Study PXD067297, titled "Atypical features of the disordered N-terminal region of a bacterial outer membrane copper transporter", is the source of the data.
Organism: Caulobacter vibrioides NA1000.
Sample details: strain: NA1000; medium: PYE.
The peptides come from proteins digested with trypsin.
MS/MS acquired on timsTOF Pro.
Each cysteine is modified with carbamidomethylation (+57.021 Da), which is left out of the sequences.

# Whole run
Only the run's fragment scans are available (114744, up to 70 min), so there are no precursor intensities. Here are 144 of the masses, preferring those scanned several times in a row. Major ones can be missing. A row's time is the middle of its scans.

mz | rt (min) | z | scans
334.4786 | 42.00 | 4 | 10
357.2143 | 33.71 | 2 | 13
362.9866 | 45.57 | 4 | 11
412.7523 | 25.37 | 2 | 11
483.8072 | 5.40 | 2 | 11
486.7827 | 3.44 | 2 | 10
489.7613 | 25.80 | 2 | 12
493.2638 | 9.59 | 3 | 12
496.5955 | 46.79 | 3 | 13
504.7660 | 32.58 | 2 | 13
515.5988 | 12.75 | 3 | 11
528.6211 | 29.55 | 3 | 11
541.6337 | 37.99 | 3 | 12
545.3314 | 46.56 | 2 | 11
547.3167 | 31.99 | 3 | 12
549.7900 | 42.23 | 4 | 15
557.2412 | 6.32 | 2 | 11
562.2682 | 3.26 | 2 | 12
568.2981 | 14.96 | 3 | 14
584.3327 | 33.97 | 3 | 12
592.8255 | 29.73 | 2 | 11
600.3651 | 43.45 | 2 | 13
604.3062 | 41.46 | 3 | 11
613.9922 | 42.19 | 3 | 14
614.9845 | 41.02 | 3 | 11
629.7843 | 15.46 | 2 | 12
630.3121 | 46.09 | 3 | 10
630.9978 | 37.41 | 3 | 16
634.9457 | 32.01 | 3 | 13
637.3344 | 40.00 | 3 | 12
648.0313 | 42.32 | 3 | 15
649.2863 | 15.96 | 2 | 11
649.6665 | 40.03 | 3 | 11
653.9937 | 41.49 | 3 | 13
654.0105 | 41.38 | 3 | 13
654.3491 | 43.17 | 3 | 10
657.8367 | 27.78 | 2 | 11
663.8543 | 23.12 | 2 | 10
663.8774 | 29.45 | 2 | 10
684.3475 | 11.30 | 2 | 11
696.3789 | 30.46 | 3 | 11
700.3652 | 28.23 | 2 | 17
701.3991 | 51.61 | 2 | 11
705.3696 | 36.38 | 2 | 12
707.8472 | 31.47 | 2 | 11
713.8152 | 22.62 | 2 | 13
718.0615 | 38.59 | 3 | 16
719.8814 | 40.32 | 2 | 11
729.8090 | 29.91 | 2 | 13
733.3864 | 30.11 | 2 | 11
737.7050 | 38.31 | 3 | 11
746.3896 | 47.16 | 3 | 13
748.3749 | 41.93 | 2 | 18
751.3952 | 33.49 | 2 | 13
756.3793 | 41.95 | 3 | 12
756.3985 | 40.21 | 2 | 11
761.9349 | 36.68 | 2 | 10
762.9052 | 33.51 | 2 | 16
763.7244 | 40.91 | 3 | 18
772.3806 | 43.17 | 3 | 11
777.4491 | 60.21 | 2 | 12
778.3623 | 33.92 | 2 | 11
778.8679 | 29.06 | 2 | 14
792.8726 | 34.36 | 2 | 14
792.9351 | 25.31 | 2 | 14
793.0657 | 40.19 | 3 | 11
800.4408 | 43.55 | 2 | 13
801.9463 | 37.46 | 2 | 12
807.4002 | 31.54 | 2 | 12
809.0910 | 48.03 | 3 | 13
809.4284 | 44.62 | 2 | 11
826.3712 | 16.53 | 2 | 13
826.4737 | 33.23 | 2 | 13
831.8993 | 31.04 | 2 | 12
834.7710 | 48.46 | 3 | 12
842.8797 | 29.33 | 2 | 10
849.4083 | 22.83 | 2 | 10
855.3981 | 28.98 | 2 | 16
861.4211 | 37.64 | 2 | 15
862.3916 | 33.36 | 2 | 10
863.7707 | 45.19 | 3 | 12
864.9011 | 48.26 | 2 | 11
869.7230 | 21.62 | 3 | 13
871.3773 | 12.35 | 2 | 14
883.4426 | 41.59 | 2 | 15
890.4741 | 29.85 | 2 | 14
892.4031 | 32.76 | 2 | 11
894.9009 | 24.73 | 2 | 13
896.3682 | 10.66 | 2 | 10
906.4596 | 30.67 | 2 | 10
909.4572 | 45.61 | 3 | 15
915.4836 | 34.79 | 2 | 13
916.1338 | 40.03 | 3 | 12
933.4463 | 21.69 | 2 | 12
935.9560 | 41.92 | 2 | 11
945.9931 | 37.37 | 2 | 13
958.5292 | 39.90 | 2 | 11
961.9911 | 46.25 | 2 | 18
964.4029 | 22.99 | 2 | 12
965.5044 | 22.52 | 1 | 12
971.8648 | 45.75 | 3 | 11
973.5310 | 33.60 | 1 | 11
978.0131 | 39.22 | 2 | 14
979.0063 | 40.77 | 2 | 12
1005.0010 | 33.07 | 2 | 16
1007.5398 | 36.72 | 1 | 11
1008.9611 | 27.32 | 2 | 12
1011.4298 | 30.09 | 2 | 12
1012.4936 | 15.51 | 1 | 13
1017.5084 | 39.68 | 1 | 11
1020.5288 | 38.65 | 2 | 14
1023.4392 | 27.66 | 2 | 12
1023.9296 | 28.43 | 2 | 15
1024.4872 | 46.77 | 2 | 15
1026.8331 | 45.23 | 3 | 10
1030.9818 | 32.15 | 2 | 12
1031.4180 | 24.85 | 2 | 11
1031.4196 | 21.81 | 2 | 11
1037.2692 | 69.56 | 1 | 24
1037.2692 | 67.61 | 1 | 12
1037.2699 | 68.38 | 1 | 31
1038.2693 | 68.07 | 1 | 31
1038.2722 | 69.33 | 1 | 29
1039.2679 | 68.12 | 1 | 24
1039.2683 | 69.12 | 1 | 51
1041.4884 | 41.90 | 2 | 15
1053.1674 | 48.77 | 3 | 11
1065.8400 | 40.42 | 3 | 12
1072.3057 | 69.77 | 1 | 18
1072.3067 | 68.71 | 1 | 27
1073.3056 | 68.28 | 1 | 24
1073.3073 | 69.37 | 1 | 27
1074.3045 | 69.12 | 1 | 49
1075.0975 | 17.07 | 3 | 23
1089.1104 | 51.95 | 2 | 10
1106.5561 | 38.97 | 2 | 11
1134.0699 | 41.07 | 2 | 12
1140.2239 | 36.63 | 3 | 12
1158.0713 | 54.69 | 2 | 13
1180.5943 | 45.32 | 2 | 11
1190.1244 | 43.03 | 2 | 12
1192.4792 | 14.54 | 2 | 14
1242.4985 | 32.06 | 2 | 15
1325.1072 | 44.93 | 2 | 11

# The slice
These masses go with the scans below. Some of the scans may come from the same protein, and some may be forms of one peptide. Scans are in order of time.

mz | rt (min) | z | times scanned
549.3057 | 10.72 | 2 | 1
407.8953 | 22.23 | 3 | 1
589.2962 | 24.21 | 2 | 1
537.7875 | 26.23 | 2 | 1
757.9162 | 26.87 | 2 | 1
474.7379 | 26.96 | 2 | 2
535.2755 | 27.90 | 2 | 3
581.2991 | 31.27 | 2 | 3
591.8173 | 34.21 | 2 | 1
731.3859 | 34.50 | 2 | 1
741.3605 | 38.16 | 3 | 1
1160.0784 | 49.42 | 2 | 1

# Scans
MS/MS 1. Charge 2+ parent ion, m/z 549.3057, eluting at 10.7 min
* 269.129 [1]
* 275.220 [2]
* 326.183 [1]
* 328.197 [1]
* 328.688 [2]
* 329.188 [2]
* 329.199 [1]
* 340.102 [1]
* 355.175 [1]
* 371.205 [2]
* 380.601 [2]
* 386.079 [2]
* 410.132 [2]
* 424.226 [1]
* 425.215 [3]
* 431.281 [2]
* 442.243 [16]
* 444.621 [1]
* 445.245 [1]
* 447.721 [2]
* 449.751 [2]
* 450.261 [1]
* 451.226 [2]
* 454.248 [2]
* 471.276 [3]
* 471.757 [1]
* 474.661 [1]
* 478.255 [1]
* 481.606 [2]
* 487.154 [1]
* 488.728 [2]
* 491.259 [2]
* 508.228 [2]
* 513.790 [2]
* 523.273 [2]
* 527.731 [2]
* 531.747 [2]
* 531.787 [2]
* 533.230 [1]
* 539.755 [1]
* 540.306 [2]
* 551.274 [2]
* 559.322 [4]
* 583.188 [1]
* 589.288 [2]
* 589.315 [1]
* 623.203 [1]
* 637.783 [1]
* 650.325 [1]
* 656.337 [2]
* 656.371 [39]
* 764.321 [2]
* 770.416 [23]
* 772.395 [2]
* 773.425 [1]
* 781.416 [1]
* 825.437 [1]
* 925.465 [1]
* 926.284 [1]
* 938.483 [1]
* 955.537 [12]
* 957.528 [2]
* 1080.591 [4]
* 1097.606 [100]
Leading candidate: AAGKNPEGVVR
Conf.: 99%
Also possible: nothing close
Assignments:
328.197: b4
328.688: y6²⁺
371.205: int AGKN
424.226: b5-H2O
425.215: b5-NH3
442.243: b5
449.751: y8²⁺
513.790: y10²⁺
540.306: parent-H2O²⁺
559.322: y5
650.325: b7-H2O
656.371: y6
770.416: y7
955.537: y9
1097.606: parent

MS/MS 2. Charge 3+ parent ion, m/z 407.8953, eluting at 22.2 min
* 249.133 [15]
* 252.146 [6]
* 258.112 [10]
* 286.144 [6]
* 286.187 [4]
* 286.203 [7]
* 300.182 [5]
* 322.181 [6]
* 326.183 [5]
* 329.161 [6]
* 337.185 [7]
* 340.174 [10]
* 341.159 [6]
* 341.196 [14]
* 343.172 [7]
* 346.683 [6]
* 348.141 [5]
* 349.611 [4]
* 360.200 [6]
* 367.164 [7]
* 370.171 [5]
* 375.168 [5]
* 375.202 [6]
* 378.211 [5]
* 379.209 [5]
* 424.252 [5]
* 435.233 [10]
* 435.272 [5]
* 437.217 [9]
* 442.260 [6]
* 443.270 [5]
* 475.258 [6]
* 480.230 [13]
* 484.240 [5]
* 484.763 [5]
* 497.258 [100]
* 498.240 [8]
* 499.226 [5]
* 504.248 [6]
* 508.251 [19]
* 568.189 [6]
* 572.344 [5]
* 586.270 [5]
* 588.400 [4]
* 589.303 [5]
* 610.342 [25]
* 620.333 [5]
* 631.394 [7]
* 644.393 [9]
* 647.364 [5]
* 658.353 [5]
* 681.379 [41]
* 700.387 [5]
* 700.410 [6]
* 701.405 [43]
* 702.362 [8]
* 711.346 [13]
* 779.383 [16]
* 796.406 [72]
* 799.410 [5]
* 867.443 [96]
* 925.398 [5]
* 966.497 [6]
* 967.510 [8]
Leading candidate: AALVADAIHGQR
Conf.: 99%
Also possible: nothing close
Assignments:
249.133: y4²⁺
341.196: y6²⁺
343.172: y3-NH3
360.200: y3
379.209: int AIHG
437.217: int DAIH
480.230: y4-NH3
497.258: y4
610.342: y5
681.379: y6
779.383: y7-NH3
796.406: y7
867.443: y8

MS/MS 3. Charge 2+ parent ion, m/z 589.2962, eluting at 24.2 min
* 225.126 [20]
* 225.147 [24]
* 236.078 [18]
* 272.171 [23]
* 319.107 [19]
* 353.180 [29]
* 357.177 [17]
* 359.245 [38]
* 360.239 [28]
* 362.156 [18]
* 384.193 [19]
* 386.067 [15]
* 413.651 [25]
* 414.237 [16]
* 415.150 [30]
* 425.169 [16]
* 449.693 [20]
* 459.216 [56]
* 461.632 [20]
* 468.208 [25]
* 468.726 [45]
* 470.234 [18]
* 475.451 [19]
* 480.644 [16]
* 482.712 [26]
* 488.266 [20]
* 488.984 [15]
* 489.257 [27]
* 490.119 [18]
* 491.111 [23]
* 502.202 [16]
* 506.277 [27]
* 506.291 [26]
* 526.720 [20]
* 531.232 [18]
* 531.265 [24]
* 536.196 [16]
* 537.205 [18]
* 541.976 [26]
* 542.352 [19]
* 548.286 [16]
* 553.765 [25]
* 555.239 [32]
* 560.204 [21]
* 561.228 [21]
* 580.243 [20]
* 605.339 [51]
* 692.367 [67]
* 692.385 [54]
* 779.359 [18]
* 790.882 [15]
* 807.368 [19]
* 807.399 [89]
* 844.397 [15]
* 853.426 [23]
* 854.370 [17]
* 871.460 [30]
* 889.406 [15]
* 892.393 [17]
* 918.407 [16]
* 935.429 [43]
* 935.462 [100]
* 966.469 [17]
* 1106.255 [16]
Leading candidate: EIQDSVM(ox)AIR
Conf.: 99%
Also possible: nothing close
Assignments:
225.126: b2-H2O
353.180: b3-H2O
357.177: int IQD
359.245: y3
468.208: b4-H2O
488.266: y4-H2O
489.257: y4-NH3
506.277: y4
555.239: b5-H2O
605.339: y5
692.385: y6
807.399: y7
871.460: y8-CH4SO
935.462: y8

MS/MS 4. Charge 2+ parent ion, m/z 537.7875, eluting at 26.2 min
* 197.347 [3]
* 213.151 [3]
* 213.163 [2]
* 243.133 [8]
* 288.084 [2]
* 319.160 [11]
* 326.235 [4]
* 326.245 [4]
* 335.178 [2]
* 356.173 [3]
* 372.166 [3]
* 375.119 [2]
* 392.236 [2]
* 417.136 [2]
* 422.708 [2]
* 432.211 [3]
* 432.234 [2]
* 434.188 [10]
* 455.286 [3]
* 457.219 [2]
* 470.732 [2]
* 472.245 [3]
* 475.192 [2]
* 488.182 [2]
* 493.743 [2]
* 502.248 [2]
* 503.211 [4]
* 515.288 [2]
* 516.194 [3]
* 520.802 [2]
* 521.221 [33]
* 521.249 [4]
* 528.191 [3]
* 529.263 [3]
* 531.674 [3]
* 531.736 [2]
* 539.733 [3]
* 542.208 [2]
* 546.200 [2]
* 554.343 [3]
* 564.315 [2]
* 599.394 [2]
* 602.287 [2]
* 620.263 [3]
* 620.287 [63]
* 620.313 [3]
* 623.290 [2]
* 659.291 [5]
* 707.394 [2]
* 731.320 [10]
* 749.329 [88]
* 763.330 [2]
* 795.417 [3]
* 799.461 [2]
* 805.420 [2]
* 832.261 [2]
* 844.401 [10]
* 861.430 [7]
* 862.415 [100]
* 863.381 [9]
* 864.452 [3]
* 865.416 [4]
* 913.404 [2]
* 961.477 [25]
Leading candidate: IVIEVSDDGK
Conf.: 99%
Also possible: nothing close
Assignments:
213.163: b2
243.133: int IE
288.084: int DDG
319.160: y3
326.245: b3
422.708: y8-H2O²⁺
434.188: y4
455.286: b4
472.245: y9-H2O²⁺
503.211: y5-H2O
521.221: y5
602.287: y6-H2O
620.287: y6
731.320: y7-H2O
749.329: y7
844.401: y8-H2O
862.415: y8
961.477: y9

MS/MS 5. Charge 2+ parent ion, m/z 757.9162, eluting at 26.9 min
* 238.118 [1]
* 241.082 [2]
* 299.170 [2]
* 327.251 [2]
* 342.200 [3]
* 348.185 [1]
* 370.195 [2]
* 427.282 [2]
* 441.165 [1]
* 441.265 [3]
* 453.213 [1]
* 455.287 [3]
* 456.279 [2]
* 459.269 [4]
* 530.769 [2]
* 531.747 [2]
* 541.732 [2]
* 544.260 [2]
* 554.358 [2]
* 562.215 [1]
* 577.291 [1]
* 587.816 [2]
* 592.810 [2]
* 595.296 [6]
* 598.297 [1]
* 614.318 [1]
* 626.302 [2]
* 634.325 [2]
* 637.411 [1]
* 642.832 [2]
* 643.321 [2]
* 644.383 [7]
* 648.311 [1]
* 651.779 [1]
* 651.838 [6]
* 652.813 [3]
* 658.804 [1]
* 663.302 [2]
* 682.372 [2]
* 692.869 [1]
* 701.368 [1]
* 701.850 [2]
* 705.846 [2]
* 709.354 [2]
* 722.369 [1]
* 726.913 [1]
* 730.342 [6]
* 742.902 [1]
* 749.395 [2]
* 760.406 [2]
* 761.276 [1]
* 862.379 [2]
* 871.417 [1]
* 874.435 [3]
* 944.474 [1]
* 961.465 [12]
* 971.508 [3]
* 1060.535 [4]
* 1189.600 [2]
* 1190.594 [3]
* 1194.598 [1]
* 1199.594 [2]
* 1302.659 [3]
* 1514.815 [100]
Compared with scan 4, this peptide measures about 440.26 Da heavier. The peaks in common include scan 4's b4. Shifted by that mass: scan 4's y4 to 874.435 (y8 here), y5 to 961.465 (y9 here), y6 to 1060.535 (y10 here), y7 to 1189.600 (y11 here), y8 to 1302.659 (y12 here).
Leading candidate: IVIEVSDDGKGINR
Conf.: 99%
Also possible: nothing close
Assignments:
342.200: int VIE
455.287: b4
459.269: y4
530.769: y10²⁺
554.358: b5
595.296: y11²⁺
642.832: y12-H2O²⁺
643.321: y12-NH3²⁺
644.383: y6
651.838: y12²⁺
692.869: y13-NH3²⁺
701.368: y13²⁺
749.395: parent-NH3²⁺
874.435: y8
961.465: y9
1060.535: y10
1189.600: y11
1302.659: y12
1514.815: parent

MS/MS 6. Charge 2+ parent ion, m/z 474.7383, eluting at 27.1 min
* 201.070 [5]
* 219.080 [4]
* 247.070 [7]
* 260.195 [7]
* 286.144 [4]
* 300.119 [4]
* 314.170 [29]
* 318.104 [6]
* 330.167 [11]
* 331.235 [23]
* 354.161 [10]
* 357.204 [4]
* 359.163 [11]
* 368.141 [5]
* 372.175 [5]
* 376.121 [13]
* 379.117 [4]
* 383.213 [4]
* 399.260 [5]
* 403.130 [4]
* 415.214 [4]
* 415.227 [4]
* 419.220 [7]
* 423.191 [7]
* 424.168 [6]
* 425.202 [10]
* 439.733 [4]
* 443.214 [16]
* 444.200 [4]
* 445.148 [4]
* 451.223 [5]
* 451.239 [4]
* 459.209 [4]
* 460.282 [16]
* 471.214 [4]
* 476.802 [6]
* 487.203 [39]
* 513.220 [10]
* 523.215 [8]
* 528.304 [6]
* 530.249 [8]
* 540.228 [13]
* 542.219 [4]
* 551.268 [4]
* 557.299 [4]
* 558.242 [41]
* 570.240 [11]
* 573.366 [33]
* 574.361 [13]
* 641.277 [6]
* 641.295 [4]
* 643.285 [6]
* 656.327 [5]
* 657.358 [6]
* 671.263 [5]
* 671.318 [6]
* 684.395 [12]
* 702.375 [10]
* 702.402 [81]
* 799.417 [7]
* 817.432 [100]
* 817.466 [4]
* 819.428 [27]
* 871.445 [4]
Leading candidate: MDELEAIK
Conf.: 99%
Also possible: nothing close
Assignments:
219.080: a2
247.070: b2
260.195: y2
314.170: int LEA
331.235: y3
372.175: int ELE
376.121: b3
443.214: int ELEA
460.282: y4
487.203: int DELE
573.366: y5
671.263: b6-H2O
684.395: y6-H2O
702.402: y6
799.417: y7-H2O
817.432: y7

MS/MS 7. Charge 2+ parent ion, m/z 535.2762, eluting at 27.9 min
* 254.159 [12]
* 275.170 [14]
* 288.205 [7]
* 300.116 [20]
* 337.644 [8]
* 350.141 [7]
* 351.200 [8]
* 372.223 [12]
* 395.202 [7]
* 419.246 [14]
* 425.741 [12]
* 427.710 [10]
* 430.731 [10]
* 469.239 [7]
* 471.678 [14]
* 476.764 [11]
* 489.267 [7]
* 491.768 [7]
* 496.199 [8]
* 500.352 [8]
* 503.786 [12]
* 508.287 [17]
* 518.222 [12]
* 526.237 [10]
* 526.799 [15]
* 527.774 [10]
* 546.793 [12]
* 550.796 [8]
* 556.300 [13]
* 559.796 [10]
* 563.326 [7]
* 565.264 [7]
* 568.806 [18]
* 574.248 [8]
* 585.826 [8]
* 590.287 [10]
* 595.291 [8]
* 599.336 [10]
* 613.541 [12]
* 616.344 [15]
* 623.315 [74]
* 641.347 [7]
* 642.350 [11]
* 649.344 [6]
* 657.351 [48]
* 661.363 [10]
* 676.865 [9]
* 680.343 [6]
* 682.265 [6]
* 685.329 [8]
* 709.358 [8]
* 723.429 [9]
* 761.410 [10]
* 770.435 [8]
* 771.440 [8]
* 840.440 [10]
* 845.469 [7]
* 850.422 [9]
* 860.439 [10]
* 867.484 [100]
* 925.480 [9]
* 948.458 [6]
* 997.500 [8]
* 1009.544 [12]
Leading candidate: SDPITHMLR
Conf.: 99%
Also possible: nothing close
Assignments:
288.205: y2
300.116: b3
419.246: y3
425.741: y7-NH3²⁺
491.768: y8²⁺
556.300: y4
657.351: y5
770.435: y6
867.484: y7

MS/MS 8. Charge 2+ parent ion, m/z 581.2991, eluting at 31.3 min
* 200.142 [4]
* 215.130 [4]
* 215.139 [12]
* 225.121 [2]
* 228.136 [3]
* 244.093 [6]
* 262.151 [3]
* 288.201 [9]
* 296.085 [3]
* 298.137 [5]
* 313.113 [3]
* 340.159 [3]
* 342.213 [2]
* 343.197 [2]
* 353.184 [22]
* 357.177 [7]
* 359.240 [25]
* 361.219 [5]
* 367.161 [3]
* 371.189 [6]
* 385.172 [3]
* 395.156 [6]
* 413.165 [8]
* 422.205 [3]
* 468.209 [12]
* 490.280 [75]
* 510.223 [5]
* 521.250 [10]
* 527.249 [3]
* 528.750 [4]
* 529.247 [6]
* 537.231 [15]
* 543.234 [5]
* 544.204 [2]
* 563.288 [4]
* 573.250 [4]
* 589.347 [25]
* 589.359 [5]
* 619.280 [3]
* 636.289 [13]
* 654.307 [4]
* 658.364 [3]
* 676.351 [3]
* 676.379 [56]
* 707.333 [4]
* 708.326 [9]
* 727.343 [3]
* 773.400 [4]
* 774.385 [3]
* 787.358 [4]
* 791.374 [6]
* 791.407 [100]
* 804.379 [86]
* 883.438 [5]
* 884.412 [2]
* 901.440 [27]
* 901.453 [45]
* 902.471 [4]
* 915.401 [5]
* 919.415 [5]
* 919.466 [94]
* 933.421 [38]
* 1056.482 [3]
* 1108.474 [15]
Against scan 3, this peptide measures about 15.99 Da lighter. The peaks in common include that scan's y3. Shifted by that mass: that scan's y4 to 490.280, y5 to 589.347, y6 to 676.379, y7 to 791.407, y8 to 919.466.
Leading candidate: EIQDSVMAIR
Conf.: 99%
Also possible: nothing close
Assignments:
215.139: a2
225.121: b2-H2O
244.093: int QD
288.201: y2
342.213: y3-NH3
343.197: a3
353.184: b3-H2O
359.240: y3
371.189: b3
468.209: b4-H2O
490.280: y4
573.250: b5
589.347: y5
654.307: b6-H2O
658.364: y6-H2O
676.379: y6
773.400: y7-H2O
774.385: y7-NH3
791.407: y7
901.453: y8-H2O
919.466: y8
Likely also present: NIEPWCVSR, charge 2, m/z 580.78; its peaks: b2 228.136, y2 262.151, b3 357.177, y3 361.219, y4 521.250, y6 804.379, y7 933.421

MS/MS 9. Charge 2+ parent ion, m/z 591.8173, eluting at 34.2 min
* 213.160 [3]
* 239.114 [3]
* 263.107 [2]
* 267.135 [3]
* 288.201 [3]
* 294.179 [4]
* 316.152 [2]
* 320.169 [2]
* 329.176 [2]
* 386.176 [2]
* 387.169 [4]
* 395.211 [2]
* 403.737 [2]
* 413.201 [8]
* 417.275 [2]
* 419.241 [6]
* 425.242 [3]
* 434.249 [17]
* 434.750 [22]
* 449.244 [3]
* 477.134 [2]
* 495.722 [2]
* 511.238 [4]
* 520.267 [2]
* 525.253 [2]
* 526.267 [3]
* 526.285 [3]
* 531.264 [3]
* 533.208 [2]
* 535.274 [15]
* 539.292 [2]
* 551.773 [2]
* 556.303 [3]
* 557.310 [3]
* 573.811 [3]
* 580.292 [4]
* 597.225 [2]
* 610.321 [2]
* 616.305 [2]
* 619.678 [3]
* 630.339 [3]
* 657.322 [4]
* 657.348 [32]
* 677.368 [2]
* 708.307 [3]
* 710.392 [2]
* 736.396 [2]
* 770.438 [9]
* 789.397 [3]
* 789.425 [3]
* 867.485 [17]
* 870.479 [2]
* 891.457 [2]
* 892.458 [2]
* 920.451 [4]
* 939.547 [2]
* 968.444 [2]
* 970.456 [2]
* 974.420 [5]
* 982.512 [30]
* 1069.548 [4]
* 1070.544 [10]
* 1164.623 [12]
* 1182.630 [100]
Against scan 7, the neutral mass is about 113.08 Da heavier. Shared peaks include scan 7's y2, y3, y4, y5, y6 and y7. Shifted by that mass: that scan's b3 to 413.201 (b4 here).
Leading candidate: LSDPITHMLR
Conf.: 99%
Also possible: nothing close
Assignments:
288.201: y2
316.152: b3
320.169: y5-H2O²⁺
329.176: y5²⁺
413.201: b4
419.241: y3
425.242: y7-H2O²⁺
434.249: y7²⁺
526.267: y9-H2O²⁺
526.285: b5
535.274: y9²⁺
556.303: y4
580.292: int PITHM
657.348: y5
770.438: y6
867.485: y7
982.512: y8
1069.548: y9
1182.630: parent

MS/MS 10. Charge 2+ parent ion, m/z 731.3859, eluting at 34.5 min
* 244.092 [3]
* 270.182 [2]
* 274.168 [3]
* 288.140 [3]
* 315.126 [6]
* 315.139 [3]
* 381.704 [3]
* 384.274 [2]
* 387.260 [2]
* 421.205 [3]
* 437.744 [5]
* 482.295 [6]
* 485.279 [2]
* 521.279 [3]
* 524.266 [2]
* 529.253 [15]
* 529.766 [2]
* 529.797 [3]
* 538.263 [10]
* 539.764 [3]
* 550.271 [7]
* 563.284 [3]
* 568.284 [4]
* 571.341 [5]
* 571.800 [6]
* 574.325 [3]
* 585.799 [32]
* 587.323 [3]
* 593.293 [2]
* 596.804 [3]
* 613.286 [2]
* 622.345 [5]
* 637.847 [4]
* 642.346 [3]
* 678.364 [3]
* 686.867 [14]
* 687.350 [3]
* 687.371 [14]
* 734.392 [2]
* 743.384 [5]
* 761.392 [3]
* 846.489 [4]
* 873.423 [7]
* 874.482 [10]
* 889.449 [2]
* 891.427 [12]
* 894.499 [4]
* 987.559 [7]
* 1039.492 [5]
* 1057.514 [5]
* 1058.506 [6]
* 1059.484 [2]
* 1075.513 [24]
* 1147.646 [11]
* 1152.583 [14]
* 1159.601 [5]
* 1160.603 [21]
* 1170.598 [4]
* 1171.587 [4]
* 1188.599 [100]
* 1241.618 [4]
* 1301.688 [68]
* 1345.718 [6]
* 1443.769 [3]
Leading candidate: EGGAPRPPEPSLIAA
Conf.: 99%
Also possible: nothing close
Assignments:
244.092: b3
315.126: b4
381.704: b8²⁺
387.260: y4
421.205: int PPEP
482.295: int PSLIA
529.253: b11-H2O²⁺
538.263: b11²⁺
550.271: b6-H2O
568.284: b6
571.341: y6
574.325: y11²⁺
585.799: b12-H2O²⁺
642.346: b13-H2O²⁺
686.867: b14²⁺
687.371: b14²⁺+i
873.423: b9-H2O
891.427: b9
894.499: y9
1057.514: b11-H2O
1058.506: b11-NH3
1075.513: b11
1147.646: y11
1160.603: a12
1170.598: b12-H2O
1171.587: b12-NH3
1188.599: b12
1301.688: b13

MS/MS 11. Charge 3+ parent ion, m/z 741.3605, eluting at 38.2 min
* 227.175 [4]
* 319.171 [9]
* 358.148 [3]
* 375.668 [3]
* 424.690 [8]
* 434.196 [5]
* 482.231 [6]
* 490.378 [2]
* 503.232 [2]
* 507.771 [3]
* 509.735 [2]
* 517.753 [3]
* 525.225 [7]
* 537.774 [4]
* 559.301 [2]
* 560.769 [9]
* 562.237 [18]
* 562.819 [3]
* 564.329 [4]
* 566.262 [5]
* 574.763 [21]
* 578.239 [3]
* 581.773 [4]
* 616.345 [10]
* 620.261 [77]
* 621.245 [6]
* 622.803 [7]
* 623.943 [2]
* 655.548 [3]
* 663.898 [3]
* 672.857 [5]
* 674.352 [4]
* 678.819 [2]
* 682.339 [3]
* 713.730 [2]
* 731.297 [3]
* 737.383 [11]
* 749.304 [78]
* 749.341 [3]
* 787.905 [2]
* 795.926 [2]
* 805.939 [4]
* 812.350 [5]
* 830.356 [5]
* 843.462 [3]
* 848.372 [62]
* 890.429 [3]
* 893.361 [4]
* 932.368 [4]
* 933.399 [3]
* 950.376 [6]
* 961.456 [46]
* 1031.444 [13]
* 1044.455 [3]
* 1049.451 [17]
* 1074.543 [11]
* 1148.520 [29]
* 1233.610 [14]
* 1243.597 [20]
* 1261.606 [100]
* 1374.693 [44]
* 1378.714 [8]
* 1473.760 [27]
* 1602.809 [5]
Leading candidate: EESPHPTDGVVLLVEGEDGSR
Conf.: 99%
Also possible: nothing close
Assignments:
227.175: int LL
319.171: y3
424.690: y8²⁺
434.196: y4
525.225: b10²⁺
537.774: y10²⁺
574.763: b11²⁺
620.261: y6
731.297: y7-H2O
737.383: b14²⁺
749.304: y7
830.356: y8-H2O
848.372: y8
893.361: b8
932.368: b9-H2O
950.376: b9
961.456: y9
1031.444: b10-H2O
1049.451: b10
1074.543: y10
1148.520: b11
1233.610: a12
1243.597: b12-H2O
1261.606: b12
1374.693: b13
1473.760: b14
1602.809: b15

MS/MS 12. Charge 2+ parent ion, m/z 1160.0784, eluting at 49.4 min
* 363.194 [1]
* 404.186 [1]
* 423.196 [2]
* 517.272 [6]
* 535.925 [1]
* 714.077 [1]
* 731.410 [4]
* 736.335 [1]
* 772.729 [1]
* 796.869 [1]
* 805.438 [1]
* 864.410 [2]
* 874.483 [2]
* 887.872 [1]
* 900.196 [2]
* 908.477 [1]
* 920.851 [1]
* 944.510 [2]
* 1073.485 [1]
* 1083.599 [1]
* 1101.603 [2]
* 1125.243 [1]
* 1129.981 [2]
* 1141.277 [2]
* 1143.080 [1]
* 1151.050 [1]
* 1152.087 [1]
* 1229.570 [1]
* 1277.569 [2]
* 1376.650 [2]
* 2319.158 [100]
Leading candidate: SLEQNYQQVEGVAAATILGDGR
Conf.: 60%
Also possible: nothing close
Assignments:
404.186: y4
517.272: y5
731.410: y7
944.510: y10
1073.485: b9-NH3
1083.599: y12-NH3
2319.158: parent

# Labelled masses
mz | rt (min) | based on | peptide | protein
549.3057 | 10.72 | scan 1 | AAGKNPEGVVR | cheAI
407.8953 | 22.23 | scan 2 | AALVADAIHGQR | cheAI
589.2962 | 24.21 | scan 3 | EIQDSVM(ox)AIR | cheAI
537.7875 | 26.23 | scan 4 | IVIEVSDDGK | cheAI
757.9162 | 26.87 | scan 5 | IVIEVSDDGKGINR | cheAI
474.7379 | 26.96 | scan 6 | MDELEAIK | cheAI
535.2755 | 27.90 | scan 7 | SDPITHMLR | cheAI
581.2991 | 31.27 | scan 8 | EIQDSVMAIR | cheAI
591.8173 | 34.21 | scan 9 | LSDPITHMLR | cheAI
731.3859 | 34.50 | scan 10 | EGGAPRPPEPSLIAA | cheAI
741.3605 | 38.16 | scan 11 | EESPHPTDGVVLLVEGEDGSR | cheAI
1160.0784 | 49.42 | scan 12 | SLEQNYQQVEGVAAATILGDGR (uncertain) | cheAI, if the peptide is right

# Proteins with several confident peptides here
- Scans 1, 2, 3, 4, 5, 6, 7, 8, 9, 10 and 11: 10 peptides of Chemotaxis protein CheA (cheAI, A0A0H3C5E9). These scans cover residues 1-8, 414-423, 468-477, 492-502, 512-525, 671-703 and 747-761 of its 762 residues. Scan 12 may belong here too.